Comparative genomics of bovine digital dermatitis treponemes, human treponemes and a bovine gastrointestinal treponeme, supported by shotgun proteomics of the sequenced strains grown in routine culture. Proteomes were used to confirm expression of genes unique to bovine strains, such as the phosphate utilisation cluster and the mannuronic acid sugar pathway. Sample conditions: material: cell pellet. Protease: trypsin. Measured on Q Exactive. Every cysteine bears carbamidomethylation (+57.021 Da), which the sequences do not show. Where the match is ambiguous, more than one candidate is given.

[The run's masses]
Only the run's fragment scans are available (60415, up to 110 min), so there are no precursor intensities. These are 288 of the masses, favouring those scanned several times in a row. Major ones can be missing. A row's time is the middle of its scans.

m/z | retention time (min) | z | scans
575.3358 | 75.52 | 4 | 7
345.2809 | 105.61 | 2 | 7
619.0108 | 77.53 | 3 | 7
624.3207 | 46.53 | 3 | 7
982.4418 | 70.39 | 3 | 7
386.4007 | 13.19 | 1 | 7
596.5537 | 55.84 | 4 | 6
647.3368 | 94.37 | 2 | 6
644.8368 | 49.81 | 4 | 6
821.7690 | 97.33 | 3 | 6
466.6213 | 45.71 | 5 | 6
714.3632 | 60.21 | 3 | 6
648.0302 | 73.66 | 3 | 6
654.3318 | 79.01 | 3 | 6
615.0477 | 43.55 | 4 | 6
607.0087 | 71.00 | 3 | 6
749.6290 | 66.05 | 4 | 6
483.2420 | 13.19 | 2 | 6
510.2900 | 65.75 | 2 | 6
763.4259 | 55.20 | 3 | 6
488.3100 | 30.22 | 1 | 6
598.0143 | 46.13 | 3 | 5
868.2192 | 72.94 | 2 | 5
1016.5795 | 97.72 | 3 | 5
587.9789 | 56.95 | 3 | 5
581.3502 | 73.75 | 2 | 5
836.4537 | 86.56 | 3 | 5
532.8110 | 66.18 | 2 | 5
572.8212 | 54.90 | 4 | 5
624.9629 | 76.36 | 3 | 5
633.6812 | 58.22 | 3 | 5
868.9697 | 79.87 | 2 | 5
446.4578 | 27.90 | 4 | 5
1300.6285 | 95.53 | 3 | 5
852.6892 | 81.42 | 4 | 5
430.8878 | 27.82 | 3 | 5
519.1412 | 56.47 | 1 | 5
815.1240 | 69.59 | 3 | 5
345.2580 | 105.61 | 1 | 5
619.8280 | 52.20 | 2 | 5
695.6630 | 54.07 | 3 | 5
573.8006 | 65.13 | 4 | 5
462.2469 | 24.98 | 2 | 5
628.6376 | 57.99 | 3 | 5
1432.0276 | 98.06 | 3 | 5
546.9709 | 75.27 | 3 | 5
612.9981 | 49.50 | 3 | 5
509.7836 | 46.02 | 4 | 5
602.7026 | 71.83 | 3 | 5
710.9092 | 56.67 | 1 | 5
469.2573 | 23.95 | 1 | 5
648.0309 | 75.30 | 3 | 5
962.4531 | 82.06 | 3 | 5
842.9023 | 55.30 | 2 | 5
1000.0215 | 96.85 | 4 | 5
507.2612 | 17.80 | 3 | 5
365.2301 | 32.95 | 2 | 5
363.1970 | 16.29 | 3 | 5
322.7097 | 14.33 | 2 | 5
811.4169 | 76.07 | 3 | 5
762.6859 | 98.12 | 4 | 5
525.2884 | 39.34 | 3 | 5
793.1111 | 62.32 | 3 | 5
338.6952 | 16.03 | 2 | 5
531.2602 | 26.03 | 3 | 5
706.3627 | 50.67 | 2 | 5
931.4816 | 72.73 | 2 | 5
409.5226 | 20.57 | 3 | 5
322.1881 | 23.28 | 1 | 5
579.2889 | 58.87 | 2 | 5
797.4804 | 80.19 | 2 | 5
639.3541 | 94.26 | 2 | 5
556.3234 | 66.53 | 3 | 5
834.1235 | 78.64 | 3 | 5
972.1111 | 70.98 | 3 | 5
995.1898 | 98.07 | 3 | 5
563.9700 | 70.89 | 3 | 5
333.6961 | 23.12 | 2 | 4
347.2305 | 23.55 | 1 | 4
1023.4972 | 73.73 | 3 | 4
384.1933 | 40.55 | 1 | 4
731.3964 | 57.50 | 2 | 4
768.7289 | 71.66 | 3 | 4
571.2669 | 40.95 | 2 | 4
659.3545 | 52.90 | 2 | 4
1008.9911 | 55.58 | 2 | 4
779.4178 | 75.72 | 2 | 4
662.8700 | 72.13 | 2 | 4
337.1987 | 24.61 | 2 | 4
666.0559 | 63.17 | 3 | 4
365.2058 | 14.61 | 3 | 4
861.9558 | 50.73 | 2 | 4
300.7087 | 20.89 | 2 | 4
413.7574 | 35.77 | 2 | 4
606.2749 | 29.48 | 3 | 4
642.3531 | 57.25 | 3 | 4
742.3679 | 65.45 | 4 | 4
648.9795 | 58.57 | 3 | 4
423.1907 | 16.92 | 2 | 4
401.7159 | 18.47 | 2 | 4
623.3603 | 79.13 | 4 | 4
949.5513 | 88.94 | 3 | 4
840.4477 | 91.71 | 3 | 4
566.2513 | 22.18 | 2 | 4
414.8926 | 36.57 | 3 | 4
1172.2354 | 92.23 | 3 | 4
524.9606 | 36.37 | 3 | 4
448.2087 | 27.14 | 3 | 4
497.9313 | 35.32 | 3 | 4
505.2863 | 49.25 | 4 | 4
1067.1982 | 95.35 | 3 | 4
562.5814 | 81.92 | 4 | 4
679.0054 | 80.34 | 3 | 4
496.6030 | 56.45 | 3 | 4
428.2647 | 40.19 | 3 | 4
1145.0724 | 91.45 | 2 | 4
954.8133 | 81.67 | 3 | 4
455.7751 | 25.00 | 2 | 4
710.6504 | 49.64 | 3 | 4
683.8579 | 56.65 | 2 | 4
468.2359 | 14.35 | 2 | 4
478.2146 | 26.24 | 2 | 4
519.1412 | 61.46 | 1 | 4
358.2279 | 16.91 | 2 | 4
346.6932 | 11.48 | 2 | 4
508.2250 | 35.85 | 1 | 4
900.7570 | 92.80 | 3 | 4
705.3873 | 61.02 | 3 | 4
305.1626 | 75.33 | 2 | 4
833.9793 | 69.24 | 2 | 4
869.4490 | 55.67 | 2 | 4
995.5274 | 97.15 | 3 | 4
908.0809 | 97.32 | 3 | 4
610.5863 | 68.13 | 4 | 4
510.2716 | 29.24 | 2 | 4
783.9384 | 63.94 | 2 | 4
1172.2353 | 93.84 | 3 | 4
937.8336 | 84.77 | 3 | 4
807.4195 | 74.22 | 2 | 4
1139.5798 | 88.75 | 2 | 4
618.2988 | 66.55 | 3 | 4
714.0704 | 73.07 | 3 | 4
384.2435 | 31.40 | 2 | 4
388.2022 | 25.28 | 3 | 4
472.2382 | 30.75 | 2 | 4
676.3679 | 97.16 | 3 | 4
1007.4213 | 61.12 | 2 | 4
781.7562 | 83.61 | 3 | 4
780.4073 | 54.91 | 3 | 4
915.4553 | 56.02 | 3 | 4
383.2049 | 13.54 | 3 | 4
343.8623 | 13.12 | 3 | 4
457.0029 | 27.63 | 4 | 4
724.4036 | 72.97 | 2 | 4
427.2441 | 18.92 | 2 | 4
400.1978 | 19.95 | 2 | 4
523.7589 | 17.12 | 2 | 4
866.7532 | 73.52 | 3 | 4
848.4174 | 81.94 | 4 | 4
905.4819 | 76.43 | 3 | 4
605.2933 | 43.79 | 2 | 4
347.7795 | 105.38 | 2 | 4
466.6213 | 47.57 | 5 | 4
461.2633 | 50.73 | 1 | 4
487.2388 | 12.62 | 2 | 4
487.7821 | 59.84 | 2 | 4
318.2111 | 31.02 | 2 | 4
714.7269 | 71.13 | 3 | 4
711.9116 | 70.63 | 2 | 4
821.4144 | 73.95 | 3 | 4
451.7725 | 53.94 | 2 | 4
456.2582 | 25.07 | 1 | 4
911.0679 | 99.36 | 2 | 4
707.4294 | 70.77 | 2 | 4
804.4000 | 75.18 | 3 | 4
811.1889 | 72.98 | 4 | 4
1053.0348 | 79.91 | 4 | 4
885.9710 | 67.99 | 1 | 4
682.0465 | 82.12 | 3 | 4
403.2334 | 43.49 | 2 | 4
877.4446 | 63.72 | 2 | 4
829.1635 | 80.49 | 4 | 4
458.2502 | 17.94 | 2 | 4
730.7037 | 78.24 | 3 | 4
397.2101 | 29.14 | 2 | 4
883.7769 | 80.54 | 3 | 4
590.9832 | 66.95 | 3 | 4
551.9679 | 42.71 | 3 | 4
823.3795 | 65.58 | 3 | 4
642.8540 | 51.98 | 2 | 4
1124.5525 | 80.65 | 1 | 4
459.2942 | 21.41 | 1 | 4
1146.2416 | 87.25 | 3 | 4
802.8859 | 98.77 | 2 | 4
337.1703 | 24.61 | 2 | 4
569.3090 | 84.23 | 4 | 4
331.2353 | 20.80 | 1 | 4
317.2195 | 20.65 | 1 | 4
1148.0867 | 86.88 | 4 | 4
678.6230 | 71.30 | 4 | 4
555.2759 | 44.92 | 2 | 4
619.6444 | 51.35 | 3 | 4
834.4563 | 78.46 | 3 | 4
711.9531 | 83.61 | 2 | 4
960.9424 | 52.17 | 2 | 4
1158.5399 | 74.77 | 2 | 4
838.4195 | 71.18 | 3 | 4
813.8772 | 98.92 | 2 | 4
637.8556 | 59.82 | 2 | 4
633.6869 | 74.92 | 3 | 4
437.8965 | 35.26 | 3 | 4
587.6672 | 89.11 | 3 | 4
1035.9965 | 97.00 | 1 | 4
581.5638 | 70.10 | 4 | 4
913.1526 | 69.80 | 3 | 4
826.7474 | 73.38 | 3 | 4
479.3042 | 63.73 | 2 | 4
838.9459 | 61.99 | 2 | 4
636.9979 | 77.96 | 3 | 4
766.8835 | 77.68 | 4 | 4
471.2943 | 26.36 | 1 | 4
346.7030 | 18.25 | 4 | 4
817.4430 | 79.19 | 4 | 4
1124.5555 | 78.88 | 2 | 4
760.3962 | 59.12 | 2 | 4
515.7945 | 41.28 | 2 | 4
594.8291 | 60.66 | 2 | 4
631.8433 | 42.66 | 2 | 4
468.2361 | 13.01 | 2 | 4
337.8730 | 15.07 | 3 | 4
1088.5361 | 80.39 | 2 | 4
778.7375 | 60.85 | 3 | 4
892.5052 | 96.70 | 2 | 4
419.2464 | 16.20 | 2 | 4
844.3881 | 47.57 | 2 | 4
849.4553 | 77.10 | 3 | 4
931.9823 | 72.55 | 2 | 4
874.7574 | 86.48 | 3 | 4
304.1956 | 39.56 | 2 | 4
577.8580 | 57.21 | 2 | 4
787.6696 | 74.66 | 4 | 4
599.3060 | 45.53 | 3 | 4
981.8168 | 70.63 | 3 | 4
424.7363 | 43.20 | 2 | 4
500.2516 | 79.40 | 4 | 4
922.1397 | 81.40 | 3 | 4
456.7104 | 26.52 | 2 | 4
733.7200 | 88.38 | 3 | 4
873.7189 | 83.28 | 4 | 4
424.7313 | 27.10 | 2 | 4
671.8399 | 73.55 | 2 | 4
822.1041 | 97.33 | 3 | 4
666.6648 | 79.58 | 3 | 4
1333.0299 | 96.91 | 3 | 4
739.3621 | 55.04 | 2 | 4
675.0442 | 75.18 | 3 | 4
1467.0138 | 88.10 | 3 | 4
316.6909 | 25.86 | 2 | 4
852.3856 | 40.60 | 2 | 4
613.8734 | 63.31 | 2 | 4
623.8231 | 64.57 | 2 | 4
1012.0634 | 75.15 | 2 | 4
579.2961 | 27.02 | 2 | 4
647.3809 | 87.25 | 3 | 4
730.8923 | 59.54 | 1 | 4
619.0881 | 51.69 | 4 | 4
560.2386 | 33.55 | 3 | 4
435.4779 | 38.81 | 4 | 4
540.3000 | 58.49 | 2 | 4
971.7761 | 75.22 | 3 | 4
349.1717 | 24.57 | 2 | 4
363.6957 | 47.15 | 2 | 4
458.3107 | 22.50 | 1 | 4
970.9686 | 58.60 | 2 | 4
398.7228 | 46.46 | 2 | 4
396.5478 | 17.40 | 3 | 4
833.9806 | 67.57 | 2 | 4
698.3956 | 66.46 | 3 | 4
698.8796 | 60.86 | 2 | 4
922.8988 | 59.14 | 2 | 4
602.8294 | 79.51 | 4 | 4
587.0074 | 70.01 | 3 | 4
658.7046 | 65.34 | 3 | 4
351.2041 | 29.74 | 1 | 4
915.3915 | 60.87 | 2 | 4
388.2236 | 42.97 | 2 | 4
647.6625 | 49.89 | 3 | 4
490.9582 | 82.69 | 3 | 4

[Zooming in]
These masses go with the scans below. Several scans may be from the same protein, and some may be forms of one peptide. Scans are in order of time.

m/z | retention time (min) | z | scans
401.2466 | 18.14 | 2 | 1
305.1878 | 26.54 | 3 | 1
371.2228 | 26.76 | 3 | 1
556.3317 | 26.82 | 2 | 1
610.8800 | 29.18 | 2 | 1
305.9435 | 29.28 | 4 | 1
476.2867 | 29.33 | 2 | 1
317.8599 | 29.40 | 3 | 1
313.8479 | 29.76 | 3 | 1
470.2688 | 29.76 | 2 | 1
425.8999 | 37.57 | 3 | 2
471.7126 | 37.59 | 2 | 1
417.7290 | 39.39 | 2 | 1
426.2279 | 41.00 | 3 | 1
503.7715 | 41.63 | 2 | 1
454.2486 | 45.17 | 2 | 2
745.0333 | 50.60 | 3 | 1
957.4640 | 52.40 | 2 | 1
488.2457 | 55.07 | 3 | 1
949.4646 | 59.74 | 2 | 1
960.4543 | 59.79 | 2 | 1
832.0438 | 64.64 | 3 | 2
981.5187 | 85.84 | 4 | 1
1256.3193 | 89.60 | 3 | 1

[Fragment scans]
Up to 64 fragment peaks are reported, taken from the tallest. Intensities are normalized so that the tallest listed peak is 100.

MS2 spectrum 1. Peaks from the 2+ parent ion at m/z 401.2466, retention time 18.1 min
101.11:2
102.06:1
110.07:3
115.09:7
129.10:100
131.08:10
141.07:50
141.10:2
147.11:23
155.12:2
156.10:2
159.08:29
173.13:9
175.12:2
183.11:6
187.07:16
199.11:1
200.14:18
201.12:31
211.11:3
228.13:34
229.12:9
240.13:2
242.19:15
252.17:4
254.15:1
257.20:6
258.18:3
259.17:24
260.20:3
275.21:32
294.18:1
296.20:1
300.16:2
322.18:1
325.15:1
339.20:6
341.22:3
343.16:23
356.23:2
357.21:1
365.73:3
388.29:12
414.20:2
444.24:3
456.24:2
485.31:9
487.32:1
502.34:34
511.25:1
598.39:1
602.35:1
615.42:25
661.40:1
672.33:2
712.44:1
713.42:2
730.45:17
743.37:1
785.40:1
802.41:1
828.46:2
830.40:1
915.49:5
Peaks accounted for:
- 147.11: y_1 +K
- 275.21: y_2 +K
- 388.29: y_3 +L
- 502.34: y_4 +N
- 615.42: y_5 +I
- 730.45: y_6 +D
- 365.73: y_6++
- 187.07: b_2 +AD
- 300.16: b_3 +I
- 414.20: b_4 +N
- 129.10: y_1-H2O
- 257.20: y_2-H2O
- 258.18: y_2-NH3
- 485.31: y_4-NH3
- 598.39: y_5-NH3
- 712.44: y_6-H2O
- 713.42: y_6-NH3
- 357.21: y_6-NH3++
- 159.08: a_2
- 341.22: internal INL
- 343.16: internal DIN
- 356.23: internal NLK
- 456.24: internal DINL
- 101.11: immonium K
ID: ADINLKK
Estimated confidence: confident

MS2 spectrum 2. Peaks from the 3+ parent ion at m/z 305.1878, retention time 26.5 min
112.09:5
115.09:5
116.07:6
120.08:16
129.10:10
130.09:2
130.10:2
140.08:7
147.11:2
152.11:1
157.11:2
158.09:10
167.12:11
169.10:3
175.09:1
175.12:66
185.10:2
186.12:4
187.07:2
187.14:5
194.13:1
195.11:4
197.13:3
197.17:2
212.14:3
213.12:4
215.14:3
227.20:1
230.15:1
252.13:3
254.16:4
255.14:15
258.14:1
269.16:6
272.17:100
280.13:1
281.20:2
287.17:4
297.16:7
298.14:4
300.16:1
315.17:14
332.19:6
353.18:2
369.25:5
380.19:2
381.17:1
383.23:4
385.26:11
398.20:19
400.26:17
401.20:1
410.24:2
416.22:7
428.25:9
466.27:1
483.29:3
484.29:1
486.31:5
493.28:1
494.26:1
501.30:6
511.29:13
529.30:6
Peaks accounted for:
- 175.12: y_1 +R
- 272.17: y_2 +P
- 385.26: y_3 +I
- 486.31: y_4 +T
- 186.12: b_2 +KG
- 315.17: b_3 +E
- 428.25: b_4 +I
- 529.30: b_5 +T
- 157.11: y_1-H2O
- 158.09: y_1-NH3
- 254.16: y_2-H2O
- 255.14: y_2-NH3
- 169.10: b_2-NH3
- 297.16: b_3-H2O
- 298.14: b_3-NH3
- 410.24: b_4-H2O
- 511.29: b_5-H2O
- 287.17: a_3
- 400.26: a_4
- 501.30: a_5
- 187.07: internal GE
- 187.14: internal IT-CO
- 197.13: internal IT-H2O
- 215.14: internal IT
- 300.16: internal GEI
- 401.20: internal GEIT
- 112.09: immonium R-NH3
ID: KGEITIPR
Estimated confidence: confident

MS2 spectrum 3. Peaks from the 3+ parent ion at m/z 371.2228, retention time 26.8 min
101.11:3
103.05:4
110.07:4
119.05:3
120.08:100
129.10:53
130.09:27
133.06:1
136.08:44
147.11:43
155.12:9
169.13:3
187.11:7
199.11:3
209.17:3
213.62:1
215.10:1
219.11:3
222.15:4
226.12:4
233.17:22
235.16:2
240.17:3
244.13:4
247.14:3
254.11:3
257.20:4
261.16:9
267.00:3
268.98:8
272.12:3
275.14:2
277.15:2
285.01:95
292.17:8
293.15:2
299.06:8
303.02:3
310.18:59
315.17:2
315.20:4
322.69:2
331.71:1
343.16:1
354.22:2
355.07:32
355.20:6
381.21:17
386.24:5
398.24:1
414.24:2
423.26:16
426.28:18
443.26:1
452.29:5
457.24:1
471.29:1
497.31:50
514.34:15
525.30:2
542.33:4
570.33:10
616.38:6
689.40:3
Peaks accounted for:
- 147.11: y_1 +K
- 310.18: y_2 +Y
- 423.26: y_3 +I
- 570.33: y_4 +F
- 257.20: b_2 +KK
- 129.10: b_2++
- 471.29: b_4 +DV
- 542.33: b_5 +A
- 689.40: b_6 +F
- 130.09: y_1-NH3
- 292.17: y_2-H2O
- 293.15: y_2-NH3
- 277.15: y_4-NH3++
- 240.17: b_2-NH3
- 354.22: b_3-H2O
- 355.20: b_3-NH3
- 525.30: b_5-NH3
- 101.11: a_1
- 514.34: a_5
- 187.11: internal DV-CO
- 215.10: internal DV
- 219.11: internal AF
- 233.17: internal FI-CO
- 244.13: internal KD
- 261.16: internal FI
- 414.24: internal KDVA
- 120.08: immonium F
- 136.08: immonium Y
ID: KKDVAFIYK
Estimated confidence: confident

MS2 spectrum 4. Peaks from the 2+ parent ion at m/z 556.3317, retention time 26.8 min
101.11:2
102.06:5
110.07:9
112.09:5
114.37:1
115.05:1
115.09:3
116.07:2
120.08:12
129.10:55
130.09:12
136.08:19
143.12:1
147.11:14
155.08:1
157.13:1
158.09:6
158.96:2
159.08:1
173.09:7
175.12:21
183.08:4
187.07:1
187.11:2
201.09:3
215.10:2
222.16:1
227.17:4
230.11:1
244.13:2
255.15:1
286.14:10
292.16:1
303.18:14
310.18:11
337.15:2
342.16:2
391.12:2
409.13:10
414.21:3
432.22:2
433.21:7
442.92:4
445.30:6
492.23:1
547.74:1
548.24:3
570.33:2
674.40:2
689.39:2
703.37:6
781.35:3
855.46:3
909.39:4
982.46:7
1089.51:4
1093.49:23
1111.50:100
The same neutral mass as scan 3, in a different charge state and at about the same time. Recurring here: scan 3's y_1, y_2 and y_4.
Peaks accounted for:
- 147.11: y_1 +K
- 310.18: y_2 +Y
- 570.33: y_4 +FI
- 855.46: y_7 +DVA
- 129.10: y_1-H2O
- 130.09: y_1-NH3
- 292.16: y_2-H2O
- 101.11: a_1
- 120.08: immonium F
- 136.08: immonium Y
ID: KKDVAFIYK
Estimated confidence: confident

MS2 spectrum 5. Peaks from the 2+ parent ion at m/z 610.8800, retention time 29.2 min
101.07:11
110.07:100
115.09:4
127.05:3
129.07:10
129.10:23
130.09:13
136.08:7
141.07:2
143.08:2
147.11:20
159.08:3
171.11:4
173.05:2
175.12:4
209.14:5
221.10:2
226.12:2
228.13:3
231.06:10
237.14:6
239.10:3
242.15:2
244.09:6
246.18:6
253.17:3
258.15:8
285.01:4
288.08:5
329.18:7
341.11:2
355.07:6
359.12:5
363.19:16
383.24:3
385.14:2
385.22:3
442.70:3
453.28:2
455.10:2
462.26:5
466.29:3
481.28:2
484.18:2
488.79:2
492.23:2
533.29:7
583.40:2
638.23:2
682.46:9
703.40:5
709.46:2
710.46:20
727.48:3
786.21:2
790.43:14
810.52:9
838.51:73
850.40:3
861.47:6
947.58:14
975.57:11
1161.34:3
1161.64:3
Peaks accounted for:
- 147.11: y_1 +K
- 246.18: y_2 +V
- 383.24: y_3 +H
- 385.22: b_3 +IRD
- 710.46: b_6 +LIV
- 838.51: b_7 +Q
- 975.57: b_8 +H
- 129.10: y_1-H2O
- 130.09: y_1-NH3
- 253.17: b_2-NH3
- 481.28: b_4-NH3
- 682.46: a_6
- 810.52: a_7
- 947.58: a_8
- 209.14: internal HV-CO
- 228.13: internal VQ
- 237.14: internal HV
- 101.07: immonium Q
- 110.07: immonium H
ID: IRDLIVQHVK
Estimated confidence: confident
Further peaks fit a co-eluting peptide: AGDDASGLAVSEK/2 at m/z 610.30, with b_2 129.07, b_3 244.09, b_4 359.12, y_3 363.19, y_4 462.26, y_5 533.29, y_7 703.40, y_8 790.43

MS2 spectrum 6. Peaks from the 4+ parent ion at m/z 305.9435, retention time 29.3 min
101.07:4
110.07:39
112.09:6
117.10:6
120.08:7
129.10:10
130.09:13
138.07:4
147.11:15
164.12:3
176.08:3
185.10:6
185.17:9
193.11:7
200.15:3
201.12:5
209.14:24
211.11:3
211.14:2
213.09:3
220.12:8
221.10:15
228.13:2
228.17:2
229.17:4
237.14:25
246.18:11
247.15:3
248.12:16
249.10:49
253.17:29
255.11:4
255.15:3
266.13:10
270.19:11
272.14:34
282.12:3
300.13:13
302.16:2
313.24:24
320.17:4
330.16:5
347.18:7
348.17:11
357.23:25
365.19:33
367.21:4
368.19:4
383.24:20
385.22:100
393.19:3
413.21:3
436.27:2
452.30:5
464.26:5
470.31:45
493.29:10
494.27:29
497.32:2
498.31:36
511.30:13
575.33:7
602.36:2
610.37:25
Same neutral mass as scan 5, at another charge and at about the same time. Recurring here: scan 5's b_3, y_1, y_2 and y_3.
Peaks accounted for:
- 147.11: y_1 +K
- 246.18: y_2 +V
- 383.24: y_3 +H
- 511.30: y_4 +Q
- 610.37: y_5 +V
- 270.19: b_2 +IR
- 385.22: b_3 +D
- 193.11: b_3++
- 498.31: b_4 +L
- 129.10: y_1-H2O
- 130.09: y_1-NH3
- 228.17: y_2-H2O
- 493.29: y_4-H2O
- 494.27: y_4-NH3
- 253.17: b_2-NH3
- 367.21: b_3-H2O
- 368.19: b_3-NH3
- 357.23: a_3
- 470.31: a_4
- 209.14: internal HV-CO
- 228.13: internal VQ
- 237.14: internal HV
- 266.13: internal QH
- 272.14: internal RD
- 365.19: internal VQH
- 464.26: internal VQHV
- 101.07: immonium Q
- 110.07: immonium H
- 112.09: immonium R-NH3
ID: IRDLIVQHVK
Estimated confidence: confident

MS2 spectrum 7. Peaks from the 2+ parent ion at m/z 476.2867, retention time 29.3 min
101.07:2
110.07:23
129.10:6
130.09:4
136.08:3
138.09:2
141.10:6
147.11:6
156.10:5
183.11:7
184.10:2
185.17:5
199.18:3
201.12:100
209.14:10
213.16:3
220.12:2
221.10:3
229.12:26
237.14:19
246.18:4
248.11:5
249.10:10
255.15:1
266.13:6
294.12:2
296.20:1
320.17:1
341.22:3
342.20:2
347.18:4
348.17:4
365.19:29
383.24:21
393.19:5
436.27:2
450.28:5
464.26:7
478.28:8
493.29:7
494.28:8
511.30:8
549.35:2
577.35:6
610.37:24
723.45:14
Relative to scan 6, this peptide measures about 269.19 Da lighter. Shared peaks include that scan's y_1, y_2, y_3, y_4 and y_5. Moved by the same mass: that scan's b_4 to 229.12 (b_2 here).
Peaks accounted for:
- 147.11: y_1 +K
- 246.18: y_2 +V
- 383.24: y_3 +H
- 511.30: y_4 +Q
- 610.37: y_5 +V
- 723.45: y_6 +I
- 229.12: b_2 +DL
- 342.20: b_3 +I
- 129.10: y_1-H2O
- 130.09: y_1-NH3
- 493.29: y_4-H2O
- 494.28: y_4-NH3
- 201.12: a_2
- 185.17: internal IV-CO
- 209.14: internal HV-CO
- 213.16: internal IV
- 237.14: internal HV
- 266.13: internal QH
- 341.22: internal IVQ
- 365.19: internal VQH
- 464.26: internal VQHV
- 478.28: internal IVQH
- 101.07: immonium Q
- 110.07: immonium H
ID: DLIVQHVK
Estimated confidence: confident

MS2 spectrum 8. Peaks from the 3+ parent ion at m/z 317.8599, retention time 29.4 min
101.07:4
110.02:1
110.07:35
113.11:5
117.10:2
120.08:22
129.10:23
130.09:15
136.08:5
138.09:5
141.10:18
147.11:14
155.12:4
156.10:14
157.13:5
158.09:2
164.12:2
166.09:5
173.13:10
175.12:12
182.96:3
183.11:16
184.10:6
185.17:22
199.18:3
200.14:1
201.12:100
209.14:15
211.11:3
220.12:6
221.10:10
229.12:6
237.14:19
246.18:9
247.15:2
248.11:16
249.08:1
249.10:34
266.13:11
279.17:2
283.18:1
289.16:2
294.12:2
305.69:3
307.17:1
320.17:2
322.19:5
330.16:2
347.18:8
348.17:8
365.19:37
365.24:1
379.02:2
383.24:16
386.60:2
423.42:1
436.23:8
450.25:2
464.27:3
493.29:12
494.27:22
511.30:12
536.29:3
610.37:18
Same neutral mass as scan 7, in a different charge state and at about the same time. Recurring here: that scan's b_2, y_1, y_2, y_3, y_4 and y_5.
Peaks accounted for:
- 147.11: y_1 +K
- 246.18: y_2 +V
- 383.24: y_3 +H
- 511.30: y_4 +Q
- 610.37: y_5 +V
- 305.69: y_5++
- 229.12: b_2 +DL
- 129.10: y_1-H2O
- 130.09: y_1-NH3
- 493.29: y_4-H2O
- 494.27: y_4-NH3
- 211.11: b_2-H2O
- 201.12: a_2
- 365.19: internal VQH
- 464.27: internal VQHV
- 101.07: immonium Q
- 110.07: immonium H
ID: DLIVQHVK
Estimated confidence: confident

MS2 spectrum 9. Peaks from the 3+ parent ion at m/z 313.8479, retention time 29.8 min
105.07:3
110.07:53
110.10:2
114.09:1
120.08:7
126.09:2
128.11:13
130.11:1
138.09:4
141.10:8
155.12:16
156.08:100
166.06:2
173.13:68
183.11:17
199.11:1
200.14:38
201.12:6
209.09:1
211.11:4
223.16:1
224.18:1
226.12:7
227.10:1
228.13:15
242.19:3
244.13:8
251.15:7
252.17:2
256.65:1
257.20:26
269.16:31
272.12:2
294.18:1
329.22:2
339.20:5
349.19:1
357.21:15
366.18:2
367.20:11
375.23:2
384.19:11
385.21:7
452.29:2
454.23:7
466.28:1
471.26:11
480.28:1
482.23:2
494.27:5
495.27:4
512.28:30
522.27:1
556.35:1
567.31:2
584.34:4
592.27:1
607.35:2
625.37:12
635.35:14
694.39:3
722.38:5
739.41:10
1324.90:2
Peaks accounted for:
- 156.08: y_1 +H
- 269.16: y_2 +I
- 384.19: y_3 +D
- 512.28: y_4 +K
- 256.65: y_4++
- 625.37: y_5 +I
- 739.41: y_6 +N
- 201.12: b_2 +SI
- 556.35: b_5 +NIK
- 251.15: y_2-H2O
- 366.18: y_3-H2O
- 494.27: y_4-H2O
- 607.35: y_5-H2O
- 722.38: y_6-NH3
- 183.11: b_2-H2O
- 173.13: a_2
- 200.14: internal IN-CO
- 228.13: internal IN
- 242.19: internal IK
- 244.13: internal KD
- 357.21: internal IKD
- 471.26: internal NIKD
- 110.07: immonium H
ID: SINIKDIH
Estimated confidence: confident

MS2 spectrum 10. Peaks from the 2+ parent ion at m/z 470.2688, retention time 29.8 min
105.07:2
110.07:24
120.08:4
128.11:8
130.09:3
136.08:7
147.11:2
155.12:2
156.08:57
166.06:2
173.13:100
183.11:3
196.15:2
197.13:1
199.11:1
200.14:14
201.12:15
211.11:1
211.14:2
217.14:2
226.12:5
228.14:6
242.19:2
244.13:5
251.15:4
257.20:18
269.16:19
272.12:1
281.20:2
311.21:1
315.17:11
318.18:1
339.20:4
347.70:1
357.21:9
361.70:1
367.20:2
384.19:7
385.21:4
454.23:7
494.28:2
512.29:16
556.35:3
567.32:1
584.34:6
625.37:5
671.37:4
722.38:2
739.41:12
The same neutral mass as scan 9, in a different charge state and at about the same time. Recurring here: that scan's b_2, b_5, y_1, y_2, y_3, y_4, y_5 and y_6.
Peaks accounted for:
- 156.08: y_1 +H
- 269.16: y_2 +I
- 384.19: y_3 +D
- 512.29: y_4 +K
- 625.37: y_5 +I
- 739.41: y_6 +N
- 201.12: b_2 +SI
- 315.17: b_3 +N
- 556.35: b_5 +IK
- 671.37: b_6 +D
- 251.15: y_2-H2O
- 494.28: y_4-H2O
- 722.38: y_6-NH3
- 361.70: y_6-NH3++
- 183.11: b_2-H2O
- 173.13: a_2
- 200.14: internal IN-CO
- 228.14: internal IN
- 242.19: internal IK
- 244.13: internal KD
- 357.21: internal IKD
- 110.07: immonium H
ID: SINIKDIH
Estimated confidence: confident

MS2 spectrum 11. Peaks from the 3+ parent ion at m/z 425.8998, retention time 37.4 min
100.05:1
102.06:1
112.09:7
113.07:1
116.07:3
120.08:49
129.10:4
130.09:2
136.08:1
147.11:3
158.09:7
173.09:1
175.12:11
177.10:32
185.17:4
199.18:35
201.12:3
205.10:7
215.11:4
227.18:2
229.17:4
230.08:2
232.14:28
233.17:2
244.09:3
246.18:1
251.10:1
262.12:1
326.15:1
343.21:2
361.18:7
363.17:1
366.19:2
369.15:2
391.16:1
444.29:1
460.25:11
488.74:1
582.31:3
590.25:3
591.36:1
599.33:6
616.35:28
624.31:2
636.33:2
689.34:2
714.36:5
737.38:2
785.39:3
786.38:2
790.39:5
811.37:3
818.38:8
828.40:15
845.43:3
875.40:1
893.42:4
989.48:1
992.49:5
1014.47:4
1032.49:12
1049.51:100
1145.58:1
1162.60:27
Peaks accounted for:
- 175.12: y_1 +R
- 232.14: y_2 +G
- 361.18: y_3 +E
- 460.25: y_4 +V
- 616.35: y_5 +R
- 366.19: y_6++ +D
- 845.43: y_7 +N
- 992.49: y_8 +F
- 1049.51: y_9 +G
- 1162.60: y_10 +I
- 227.18: b_2 +LI
- 158.09: y_1-NH3
- 215.11: y_2-NH3
- 599.33: y_5-NH3
- 714.36: y_6-NH3
- 828.40: y_7-NH3
- 1032.49: y_9-NH3
- 1145.58: y_10-NH3
- 199.18: a_2
- 177.10: internal GF-CO
- 205.10: internal GF
- 230.08: internal ND
- 262.12: internal FN
- 102.06: immonium E
- 112.09: immonium R-NH3
- 120.08: immonium F
ID: LIGFNDRVEGR
Estimated confidence: confident

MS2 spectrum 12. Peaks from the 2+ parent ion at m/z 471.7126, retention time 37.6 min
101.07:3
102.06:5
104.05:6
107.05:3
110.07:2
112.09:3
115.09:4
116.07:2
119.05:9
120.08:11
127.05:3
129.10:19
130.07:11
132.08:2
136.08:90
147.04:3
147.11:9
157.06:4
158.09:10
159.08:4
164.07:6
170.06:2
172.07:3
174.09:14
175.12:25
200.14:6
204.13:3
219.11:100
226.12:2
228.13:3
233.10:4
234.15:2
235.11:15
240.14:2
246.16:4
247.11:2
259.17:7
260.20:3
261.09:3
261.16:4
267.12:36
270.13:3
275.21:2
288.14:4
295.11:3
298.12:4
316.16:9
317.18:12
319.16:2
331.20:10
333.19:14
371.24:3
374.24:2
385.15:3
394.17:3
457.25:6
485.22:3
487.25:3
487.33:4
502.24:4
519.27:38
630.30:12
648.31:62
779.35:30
Peaks accounted for:
- 175.12: y_1 +R
- 246.16: y_2 +A
- 333.19: y_3 +S
- 519.27: y_4 +W
- 648.31: y_5 +E
- 779.35: y_6 +M
- 295.11: b_2 +YM
- 158.09: y_1-NH3
- 316.16: y_3-NH3
- 502.24: y_4-NH3
- 630.30: y_5-H2O
- 267.12: a_2
- 159.08: internal SA
- 233.10: internal ME-CO
- 261.09: internal ME
- 102.06: immonium E
- 104.05: immonium M
- 112.09: immonium R-NH3
- 136.08: immonium Y
ID: YMEWSAR
Estimated confidence: confident

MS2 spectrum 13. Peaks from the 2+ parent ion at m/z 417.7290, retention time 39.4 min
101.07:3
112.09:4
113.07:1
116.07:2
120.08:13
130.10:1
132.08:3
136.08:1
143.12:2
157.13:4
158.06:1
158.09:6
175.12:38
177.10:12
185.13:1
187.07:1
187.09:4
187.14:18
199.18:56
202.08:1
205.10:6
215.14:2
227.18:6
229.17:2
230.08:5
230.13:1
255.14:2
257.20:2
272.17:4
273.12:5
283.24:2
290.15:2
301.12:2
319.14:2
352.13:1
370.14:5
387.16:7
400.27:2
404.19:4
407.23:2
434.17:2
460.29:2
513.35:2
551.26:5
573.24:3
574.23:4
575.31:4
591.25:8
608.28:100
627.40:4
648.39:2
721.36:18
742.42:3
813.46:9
Relative to scan 11, this peptide measures about 441.23 Da lighter. Shared peaks include scan 11's b_2 and y_1. Moved by the same mass: that scan's y_7 to 404.19 (y_3 here), y_8 to 551.26 (y_4 here), y_9 to 608.28 (y_5 here), y_10 to 721.36 (y_6 here).
Peaks accounted for:
- 175.12: y_1 +R
- 290.15: y_2 +D
- 404.19: y_3 +N
- 551.26: y_4 +F
- 608.28: y_5 +G
- 721.36: y_6 +I
- 227.18: b_2 +LI
- 158.09: y_1-NH3
- 273.12: y_2-NH3
- 387.16: y_3-NH3
- 591.25: y_5-NH3
- 199.18: a_2
- 177.10: internal GF-CO
- 202.08: internal ND-CO
- 205.10: internal GF
- 230.08: internal ND
- 319.14: internal GFN
- 434.17: internal GFND
- 112.09: immonium R-NH3
- 120.08: immonium F
ID: LIGFNDR
Estimated confidence: confident
Further peaks fit a co-eluting peptide: TIIIADNLKPR/3 at m/z 418.59, with b_2 215.14, y_2 272.17, y_3 400.27, y_4 513.35, y_5 627.40, y_6 742.42, y_7 813.46

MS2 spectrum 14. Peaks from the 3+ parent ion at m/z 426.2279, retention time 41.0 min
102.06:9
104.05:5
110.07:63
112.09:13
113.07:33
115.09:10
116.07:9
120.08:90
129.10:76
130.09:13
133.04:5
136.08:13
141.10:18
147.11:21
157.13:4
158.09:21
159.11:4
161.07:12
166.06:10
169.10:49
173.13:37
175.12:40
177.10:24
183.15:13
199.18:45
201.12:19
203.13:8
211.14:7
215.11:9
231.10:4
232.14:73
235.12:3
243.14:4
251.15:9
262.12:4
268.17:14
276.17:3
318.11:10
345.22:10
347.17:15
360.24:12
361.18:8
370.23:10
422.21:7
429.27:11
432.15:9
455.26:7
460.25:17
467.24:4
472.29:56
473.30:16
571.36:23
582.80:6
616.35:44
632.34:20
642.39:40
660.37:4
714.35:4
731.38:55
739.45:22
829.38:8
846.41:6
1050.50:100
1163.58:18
Compared with scan 11, the neutral mass is about 0.98 Da heavier. Shared peaks include scan 11's y_1, y_2, y_3, y_4 and y_5. Moved by the same mass: that scan's y_7 to 846.41, y_9 to 1050.50, y_10 to 1163.58.
Peaks accounted for:
- 175.12: y_1 +R
- 232.14: y_2 +G
- 361.18: y_3 +E
- 460.25: y_4 +V
- 616.35: y_5 +R
- 731.38: y_6 +D
- 846.41: y_7 +N(deam)
- 1050.50: y_9 +GF
- 1163.58: y_10 +I
- 158.09: y_1-NH3
- 215.11: y_2-NH3
- 829.38: y_7-NH3
- 199.18: a_2
- 102.06: immonium E
- 112.09: immonium R-NH3
- 120.08: immonium F
ID: LIGFN(deam)DRVEGR
Estimated confidence: confident

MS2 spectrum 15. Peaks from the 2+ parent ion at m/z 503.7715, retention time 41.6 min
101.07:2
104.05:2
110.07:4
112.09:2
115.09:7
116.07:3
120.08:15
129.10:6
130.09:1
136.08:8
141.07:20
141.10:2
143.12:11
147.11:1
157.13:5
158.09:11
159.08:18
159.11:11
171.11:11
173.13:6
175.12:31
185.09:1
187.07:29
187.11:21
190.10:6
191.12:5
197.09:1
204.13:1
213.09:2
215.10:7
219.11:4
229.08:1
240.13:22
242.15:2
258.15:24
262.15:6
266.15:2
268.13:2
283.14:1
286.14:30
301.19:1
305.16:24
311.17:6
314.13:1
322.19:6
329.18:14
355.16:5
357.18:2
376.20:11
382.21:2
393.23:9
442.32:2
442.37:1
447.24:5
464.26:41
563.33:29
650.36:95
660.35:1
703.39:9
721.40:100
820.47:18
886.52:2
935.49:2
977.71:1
Peaks accounted for:
- 175.12: y_1 +R
- 322.19: y_2 +F
- 393.23: y_3 +A
- 464.26: y_4 +A
- 563.33: y_5 +V
- 650.36: y_6 +S
- 721.40: y_7 +A
- 820.47: y_8 +V
- 935.49: y_9 +D
- 187.07: b_2 +AD
- 286.14: b_3 +V
- 357.18: b_4 +A
- 158.09: y_1-NH3
- 305.16: y_2-NH3
- 376.20: y_3-NH3
- 447.24: y_4-NH3
- 703.39: y_7-H2O
- 268.13: b_3-H2O
- 159.08: a_2
- 258.15: a_3
- 329.18: a_4
- 143.12: internal VA-CO
- 159.11: internal SV-CO
- 171.11: internal VA
- 187.11: internal SV
- 191.12: internal AF-CO
- 215.10: internal DV
- 219.11: internal AF
- 242.15: internal VAA
- 112.09: immonium R-NH3
- 120.08: immonium F
ID: ADVASVAAFR
Estimated confidence: confident

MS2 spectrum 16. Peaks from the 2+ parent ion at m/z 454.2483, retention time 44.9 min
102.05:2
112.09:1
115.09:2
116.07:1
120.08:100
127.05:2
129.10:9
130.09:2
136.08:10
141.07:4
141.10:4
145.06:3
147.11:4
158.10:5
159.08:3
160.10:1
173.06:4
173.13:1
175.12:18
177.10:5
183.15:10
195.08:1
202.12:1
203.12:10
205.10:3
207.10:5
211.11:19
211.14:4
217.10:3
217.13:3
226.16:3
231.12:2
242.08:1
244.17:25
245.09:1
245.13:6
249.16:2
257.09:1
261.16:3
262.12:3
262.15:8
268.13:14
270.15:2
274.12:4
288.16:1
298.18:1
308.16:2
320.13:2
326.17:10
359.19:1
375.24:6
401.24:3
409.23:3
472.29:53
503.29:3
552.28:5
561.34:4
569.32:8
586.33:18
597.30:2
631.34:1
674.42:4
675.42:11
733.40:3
Peaks accounted for:
- 147.11: y_1 +K
- 244.17: y_2 +P
- 359.19: y_3 +D
- 211.11: b_2 +IN(-nh3)
- 268.13: b_3 +G
- 129.10: y_1-H2O
- 130.09: y_1-NH3
- 226.16: y_2-H2O
ID: IN(-nh3)GAPIDPK
Estimated confidence: likely

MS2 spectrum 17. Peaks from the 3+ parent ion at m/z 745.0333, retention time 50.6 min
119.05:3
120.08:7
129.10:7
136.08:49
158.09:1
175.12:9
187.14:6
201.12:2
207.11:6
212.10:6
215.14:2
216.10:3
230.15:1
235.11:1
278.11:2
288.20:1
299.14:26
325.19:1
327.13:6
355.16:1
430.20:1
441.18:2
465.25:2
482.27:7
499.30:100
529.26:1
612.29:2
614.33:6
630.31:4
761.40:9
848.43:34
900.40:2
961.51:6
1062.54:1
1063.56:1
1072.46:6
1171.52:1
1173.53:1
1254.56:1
Peaks accounted for:
- 175.12: y_1 +R
- 288.20: y_2 +I
- 499.30: y_4 +PN
- 614.33: y_5 +D
- 761.40: y_6 +F
- 848.43: y_7 +S
- 961.51: y_8 +I
- 327.13: b_2 +YY
- 441.18: b_3 +N
- 900.40: b_7
- 1072.46: b_9 +GD
- 1171.52: b_10 +V
- 158.09: y_1-NH3
- 482.27: y_4-NH3
- 630.31: y_11-NH3++
- 1254.56: b_11-H2O
- 299.14: a_2
- 187.14: internal TI-CO
- 201.12: internal VT
- 207.11: internal SF-CO
- 212.10: internal PN
- 215.14: internal TI
- 216.10: internal NT
- 230.15: internal TK
- 235.11: internal SF
- 278.11: internal YN
- 325.19: internal PNI
- 430.20: internal KEGD
- 120.08: immonium F
- 136.08: immonium Y
ID: YYNTTKEGDVTISFDPNIR
Estimated confidence: confident

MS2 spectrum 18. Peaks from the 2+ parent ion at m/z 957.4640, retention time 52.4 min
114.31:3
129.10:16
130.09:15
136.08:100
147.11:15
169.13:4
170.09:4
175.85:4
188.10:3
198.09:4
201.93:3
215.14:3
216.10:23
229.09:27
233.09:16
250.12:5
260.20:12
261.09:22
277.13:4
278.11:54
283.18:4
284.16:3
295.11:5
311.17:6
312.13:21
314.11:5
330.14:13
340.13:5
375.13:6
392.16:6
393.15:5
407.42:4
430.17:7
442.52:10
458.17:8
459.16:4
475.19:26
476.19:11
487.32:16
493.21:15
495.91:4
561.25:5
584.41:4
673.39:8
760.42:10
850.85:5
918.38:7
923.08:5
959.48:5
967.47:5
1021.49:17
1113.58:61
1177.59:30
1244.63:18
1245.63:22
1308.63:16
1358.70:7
Peaks accounted for:
- 147.11: y_1 +K
- 260.20: y_2 +L
- 487.32: y_4 +NL
- 673.39: y_6 +GE
- 760.42: y_7 +S
- 1021.49: y_9 +NM(ox)
- 1177.59: y_11 +GV
- 1308.63: y_12 +M
- 278.11: b_2 +YN
- 392.16: b_3 +N
- 493.21: b_4 +T
- 129.10: y_1-H2O
- 130.09: y_1-NH3
- 1113.58: y_11-CH4SO
- 1244.63: y_12-CH4SO
- 261.09: b_2-NH3
- 375.13: b_3-NH3
- 475.19: b_4-H2O
- 250.12: a_2
- 188.10: internal NT-CO
- 198.09: internal NT-H2O
- 215.14: internal TL
- 216.10: internal NT
- 229.09: internal NN
- 312.13: internal NNT-H2O
- 330.14: internal NNT
- 136.08: immonium Y
- 1245.63: y_12-CH4SO M+1
ID: YNNTLMGVNM(ox)SGENLLK
Estimated confidence: confident

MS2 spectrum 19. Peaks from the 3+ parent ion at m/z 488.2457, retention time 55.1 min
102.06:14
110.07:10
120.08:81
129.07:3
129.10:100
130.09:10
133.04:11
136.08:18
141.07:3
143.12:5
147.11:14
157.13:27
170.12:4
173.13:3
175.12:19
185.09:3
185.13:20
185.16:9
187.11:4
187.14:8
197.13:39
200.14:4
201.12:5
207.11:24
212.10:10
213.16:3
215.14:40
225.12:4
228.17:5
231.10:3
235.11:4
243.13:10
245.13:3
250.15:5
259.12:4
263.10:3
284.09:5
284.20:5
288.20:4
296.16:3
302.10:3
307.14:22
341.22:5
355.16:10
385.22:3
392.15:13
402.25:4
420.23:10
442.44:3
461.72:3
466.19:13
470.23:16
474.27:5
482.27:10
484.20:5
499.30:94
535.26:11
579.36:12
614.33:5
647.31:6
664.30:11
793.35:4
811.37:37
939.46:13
Compared with scan 17, the neutral mass is about 770.36 Da lighter. The peaks in common include that scan's y_1, y_2, y_4 and y_5. Shifted by that mass: scan 17's b_9 to 302.10 (b_3 here).
Peaks accounted for:
- 175.12: y_1 +R
- 288.20: y_2 +I
- 402.25: y_3 +N
- 499.30: y_4 +P
- 250.15: y_4++
- 614.33: y_5 +D
- 302.10: b_3 +EGD
- 385.22: y_3-NH3
- 482.27: y_4-NH3
- 284.09: b_3-H2O
- 484.20: b_5-H2O
- 102.06: a_1
- 120.08: immonium F
ID: EGDVTISFDPNIR
Estimated confidence: confident
Further peaks fit a co-eluting peptide: ELALVKFEDLCK/3 at m/z 488.93, with y_1 147.11, b_2 243.13, y_2 307.14, y_3 420.23, y_4 535.26, y_5 664.30, y_6 811.37, y_7 939.46

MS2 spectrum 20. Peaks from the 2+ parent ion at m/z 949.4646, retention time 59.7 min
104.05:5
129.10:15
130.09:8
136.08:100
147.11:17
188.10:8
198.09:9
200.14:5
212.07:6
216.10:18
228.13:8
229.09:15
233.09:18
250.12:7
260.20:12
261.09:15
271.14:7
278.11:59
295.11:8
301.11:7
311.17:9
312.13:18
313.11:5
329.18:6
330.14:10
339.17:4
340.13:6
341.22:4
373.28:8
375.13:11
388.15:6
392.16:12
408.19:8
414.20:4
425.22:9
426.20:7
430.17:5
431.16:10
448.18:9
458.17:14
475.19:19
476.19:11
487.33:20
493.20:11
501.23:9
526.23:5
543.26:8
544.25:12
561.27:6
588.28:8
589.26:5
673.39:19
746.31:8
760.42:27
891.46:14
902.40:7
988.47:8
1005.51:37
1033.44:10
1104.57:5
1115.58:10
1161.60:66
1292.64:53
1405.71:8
Against scan 18, this peptide measures about 16.00 Da lighter. Recurring here: scan 18's b_2, b_3, b_4, y_1, y_2, y_4, y_6 and y_7. Moved by the same mass: that scan's y_9 to 1005.51, y_11 to 1161.60, y_12 to 1292.64.
Peaks accounted for:
- 147.11: y_1 +K
- 260.20: y_2 +L
- 373.28: y_3 +L
- 487.33: y_4 +N
- 673.39: y_6 +GE
- 760.42: y_7 +S
- 891.46: y_8 +M
- 1005.51: y_9 +N
- 1104.57: y_10 +V
- 1161.60: y_11 +G
- 1292.64: y_12 +M
- 1405.71: y_13 +L
- 278.11: b_2 +YN
- 392.16: b_3 +N
- 493.20: b_4 +T
- 129.10: y_1-H2O
- 130.09: y_1-NH3
- 988.47: y_9-NH3
- 261.09: b_2-NH3
- 375.13: b_3-NH3
- 475.19: b_4-H2O
- 588.28: b_5-H2O
- 589.26: b_5-NH3
- 250.12: a_2
- 188.10: internal NT-CO
- 198.09: internal NT-H2O
- 200.14: internal NL-CO
- 216.10: internal NT
- 228.13: internal NL
- 229.09: internal NN
- 271.14: internal GVN
- 301.11: internal GEN
- 311.17: internal NTL-H2O
- 312.13: internal NNT-H2O
- 329.18: internal NTL
- 330.14: internal NNT
- 341.22: internal NLL
- 388.15: internal SGEN
- 414.20: internal GENL
- 104.05: immonium M
- 136.08: immonium Y
ID: YNNTLMGVNMSGENLLK
Estimated confidence: confident

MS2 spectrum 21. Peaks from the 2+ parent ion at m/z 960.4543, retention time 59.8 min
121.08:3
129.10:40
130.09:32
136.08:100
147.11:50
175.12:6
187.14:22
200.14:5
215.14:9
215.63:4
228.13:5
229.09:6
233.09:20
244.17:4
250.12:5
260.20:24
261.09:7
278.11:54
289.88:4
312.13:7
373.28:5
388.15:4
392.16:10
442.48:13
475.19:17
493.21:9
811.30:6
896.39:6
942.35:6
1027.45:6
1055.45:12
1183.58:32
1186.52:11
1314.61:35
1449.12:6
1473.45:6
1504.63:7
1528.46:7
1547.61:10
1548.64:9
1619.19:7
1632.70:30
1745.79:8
Against scan 20, the neutral mass is about 21.98 Da heavier. Recurring here: scan 20's b_2, b_3, b_4, y_1, y_2 and y_3. Moved by the same mass: scan 20's y_11 to 1183.58, y_12 to 1314.61.
Peaks accounted for:
- 147.11: y_1 +K
- 260.20: y_2 +L
- 373.28: y_3 +L
- 1183.58: y_11
- 1314.61: y_12 +M
- 278.11: b_2 +YN
- 392.16: b_3 +N
- 493.21: b_4 +T
- 129.10: y_1-H2O
- 130.09: y_1-NH3
- 261.09: b_2-NH3
- 475.19: b_4-H2O
- 250.12: a_2
- 187.14: internal TL-CO
- 200.14: internal NL-CO
- 215.14: internal TL
- 228.13: internal NL
- 229.09: internal NN
- 136.08: immonium Y
ID: YNNTLMGVNMSGENLLK plus a sodium ion in place of a proton (+21.982 Da), site not determined
Estimated confidence: probable

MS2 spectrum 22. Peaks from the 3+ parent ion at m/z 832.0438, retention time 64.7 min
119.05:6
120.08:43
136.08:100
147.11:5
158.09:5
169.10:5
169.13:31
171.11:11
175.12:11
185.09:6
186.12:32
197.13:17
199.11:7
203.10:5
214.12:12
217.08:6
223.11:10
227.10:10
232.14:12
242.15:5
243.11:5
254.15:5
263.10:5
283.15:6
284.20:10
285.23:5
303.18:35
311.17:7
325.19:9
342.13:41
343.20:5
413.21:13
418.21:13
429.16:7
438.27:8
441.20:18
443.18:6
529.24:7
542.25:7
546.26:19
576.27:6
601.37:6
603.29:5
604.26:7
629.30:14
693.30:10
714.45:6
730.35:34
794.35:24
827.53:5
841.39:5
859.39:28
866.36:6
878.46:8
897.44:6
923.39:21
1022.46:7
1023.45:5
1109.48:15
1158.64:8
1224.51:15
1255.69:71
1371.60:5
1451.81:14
Peaks accounted for:
- 175.12: y_1 +R
- 232.14: y_2 +G
- 303.18: y_3 +A
- 418.21: y_4 +D
- 546.26: y_5 +Q
- 693.30: y_6 +M(ox)
- 794.35: y_7 +T
- 923.39: y_8 +E
- 171.11: b_2 +LG
- 284.20: b_3 +L
- 158.09: y_1-NH3
- 529.24: y_5-NH3
- 629.30: y_6-CH4SO
- 730.35: y_7-CH4SO
- 859.39: y_8-CH4SO
- 1224.51: y_11-CH4SO
- 438.27: b_5-H2O
- 878.46: b_9-H2O
- 242.15: internal GLA
- 342.13: internal PED
- 343.20: internal GLAT
- 441.20: internal PEDV
- 443.18: internal TPED
- 604.26: internal PEDVY
- 120.08: immonium F
- 136.08: immonium Y
ID: LGLATPEDVYFDSYETM(ox)QDAGR
Estimated confidence: probable
Further peaks fit a co-eluting peptide: NVPVPSEDILNQIVK/2 at m/z 832.97, with y_1 147.11, b_2 214.12, b_3 311.17, y_5 601.37, y_6 714.45, y_10 1158.64, y_11 1255.69, y_13 1451.81

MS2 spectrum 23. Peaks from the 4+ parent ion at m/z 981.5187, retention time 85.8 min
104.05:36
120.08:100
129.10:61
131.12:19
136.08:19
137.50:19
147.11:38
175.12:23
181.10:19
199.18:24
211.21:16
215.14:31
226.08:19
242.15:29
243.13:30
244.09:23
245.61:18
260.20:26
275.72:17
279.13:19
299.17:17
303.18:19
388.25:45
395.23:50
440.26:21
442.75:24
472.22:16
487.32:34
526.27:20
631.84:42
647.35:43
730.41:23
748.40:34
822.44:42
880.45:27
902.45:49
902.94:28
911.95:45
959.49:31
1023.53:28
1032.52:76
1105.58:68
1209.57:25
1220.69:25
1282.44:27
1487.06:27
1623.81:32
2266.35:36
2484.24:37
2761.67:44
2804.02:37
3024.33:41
Peaks accounted for:
- 147.11: y_1 +K
- 260.20: y_2 +L
- 388.25: y_3 +Q
- 487.32: y_4 +V
- 730.41: y_6 +NE
- 1105.58: y_9 +DFI
- 647.35: b_5
- 748.40: b_6 +T
- 1623.81: b_14
- 902.45: b_24+++
- 129.10: y_1-H2O
- 902.94: b_16-NH3++
- 959.49: b_17-NH3++
- 1023.53: b_18-NH3++
- 104.05: immonium M
- 120.08: immonium F
- 136.08: immonium Y
ID: RVDYITGKEEVTTMPTIQLEDTALIDFINEVQLK
Estimated confidence: probable

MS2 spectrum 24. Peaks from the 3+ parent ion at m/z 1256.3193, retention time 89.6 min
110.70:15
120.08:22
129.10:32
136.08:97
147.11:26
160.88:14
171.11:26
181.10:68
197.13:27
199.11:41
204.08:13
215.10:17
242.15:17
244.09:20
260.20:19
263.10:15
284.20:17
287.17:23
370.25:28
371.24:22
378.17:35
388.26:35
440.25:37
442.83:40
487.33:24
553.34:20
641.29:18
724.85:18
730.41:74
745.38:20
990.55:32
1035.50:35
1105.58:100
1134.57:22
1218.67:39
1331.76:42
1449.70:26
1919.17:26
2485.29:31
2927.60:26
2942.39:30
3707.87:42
Compared with scan 23, the neutral mass is about 156.11 Da lighter. Recurring here: that scan's y_1, y_2, y_3, y_4, y_6 and y_9.
Peaks accounted for:
- 147.11: y_1 +K
- 260.20: y_2 +L
- 388.26: y_3 +Q
- 487.33: y_4 +V
- 730.41: y_6 +NE
- 990.55: y_8 +FI
- 1105.58: y_9 +D
- 1218.67: y_10 +I
- 1331.76: y_11 +L
- 215.10: b_2 +VD
- 378.17: b_3 +Y
- 1035.50: b_9
- 1134.57: b_10 +V
- 129.10: y_1-H2O
- 370.25: y_3-H2O
- 371.24: y_3-NH3
- 1449.70: b_13-H2O
- 171.11: internal PT-CO
- 181.10: internal PT-H2O
- 199.11: internal PT
- 242.15: internal IQ
- 244.09: internal NE
- 263.10: internal DF
- 287.17: internal TGK
- 440.25: internal PTIQ
- 120.08: immonium F
- 136.08: immonium Y
ID: VDYITGKEEVTTMPTIQLEDTALIDFINEVQLK
Estimated confidence: probable

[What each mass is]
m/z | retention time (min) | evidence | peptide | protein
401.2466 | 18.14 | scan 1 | ADINLKK | 5'-nucleotidase, C-terminal domain protein (Modular protein) (A0A0B7GW18)
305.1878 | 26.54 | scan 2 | KGEITIPR | 5'-nucleotidase, C-terminal domain protein (Modular protein) (A0A0B7GW18)
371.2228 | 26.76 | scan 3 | KKDVAFIYK | 5'-nucleotidase, C-terminal domain protein (Modular protein) (A0A0B7GW18)
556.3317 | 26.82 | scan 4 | KKDVAFIYK | 5'-nucleotidase, C-terminal domain protein (Modular protein) (A0A0B7GW18)
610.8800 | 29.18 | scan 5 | IRDLIVQHVK | 5'-nucleotidase, C-terminal domain protein (Modular protein) (A0A0B7GW18)
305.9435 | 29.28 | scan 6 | IRDLIVQHVK | 5'-nucleotidase, C-terminal domain protein (Modular protein) (A0A0B7GW18)
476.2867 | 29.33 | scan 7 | DLIVQHVK | 5'-nucleotidase, C-terminal domain protein (Modular protein) (A0A0B7GW18)
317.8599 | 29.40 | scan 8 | DLIVQHVK | 5'-nucleotidase, C-terminal domain protein (Modular protein) (A0A0B7GW18)
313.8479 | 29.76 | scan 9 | SINIKDIH | 5'-nucleotidase, C-terminal domain protein (Modular protein) (A0A0B7GW18)
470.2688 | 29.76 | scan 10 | SINIKDIH | 5'-nucleotidase, C-terminal domain protein (Modular protein) (A0A0B7GW18)
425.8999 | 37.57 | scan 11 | LIGFNDRVEGR | 5'-nucleotidase, C-terminal domain protein (Modular protein) (A0A0B7GW18)
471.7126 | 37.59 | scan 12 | YMEWSAR | 5'-nucleotidase, C-terminal domain protein (Modular protein) (A0A0B7GW18)
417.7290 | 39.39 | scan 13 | LIGFNDR | 5'-nucleotidase, C-terminal domain protein (Modular protein) (A0A0B7GW18)
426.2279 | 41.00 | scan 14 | LIGFN(deam)DRVEGR | 5'-nucleotidase, C-terminal domain protein (Modular protein) (A0A0B7GW18)
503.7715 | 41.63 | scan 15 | ADVASVAAFR | 5'-nucleotidase, C-terminal domain protein (Modular protein) (A0A0B7GW18)
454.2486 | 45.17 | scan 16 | IN(-nh3)GAPIDPK (uncertain) | 5'-nucleotidase, C-terminal domain protein (Modular protein) (A0A0B7GW18), if the peptide is right
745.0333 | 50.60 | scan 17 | YYNTTKEGDVTISFDPNIR | 5'-nucleotidase, C-terminal domain protein (Modular protein) (A0A0B7GW18)
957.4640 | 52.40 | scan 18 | YNNTLMGVNM(ox)SGENLLK | 5'-nucleotidase, C-terminal domain protein (Modular protein) (A0A0B7GW18)
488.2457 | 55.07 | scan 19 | EGDVTISFDPNIR | 5'-nucleotidase, C-terminal domain protein (Modular protein) (A0A0B7GW18)
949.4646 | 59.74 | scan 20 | YNNTLMGVNMSGENLLK | 5'-nucleotidase, C-terminal domain protein (Modular protein) (A0A0B7GW18)
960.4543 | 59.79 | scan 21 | YNNTLMGVNMSGENLLK plus a sodium ion in place of a proton (+21.982 Da), site not determined | 5'-nucleotidase, C-terminal domain protein (Modular protein) (A0A0B7GW18)
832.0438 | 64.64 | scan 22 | LGLATPEDVYFDSYETM(ox)QDAGR | 5'-nucleotidase, C-terminal domain protein (Modular protein) (A0A0B7GW18)
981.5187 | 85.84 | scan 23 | RVDYITGKEEVTTMPTIQLEDTALIDFINEVQLK | 5'-nucleotidase, C-terminal domain protein (Modular protein) (A0A0B7GW18)
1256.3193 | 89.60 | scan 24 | VDYITGKEEVTTMPTIQLEDTALIDFINEVQLK | 5'-nucleotidase, C-terminal domain protein (Modular protein) (A0A0B7GW18)

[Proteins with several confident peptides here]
- Scans 1, 2, 3, 4, 5, 6, 7, 8, 9, 10, 11, 12, 13, 14, 15, 17, 18, 19, 20, 21, 22, 23 and 24: 16 peptides of 5'-nucleotidase, C-terminal domain protein (Modular protein) (FUT82_02800, A0A0B7GW18, Treponema phagedenis). These scans cover residues 375-408, 412-428, 433-484, 539-570, 585-595, 604-611 and 622-629 of its 629 residues. Scan 16 may belong here too.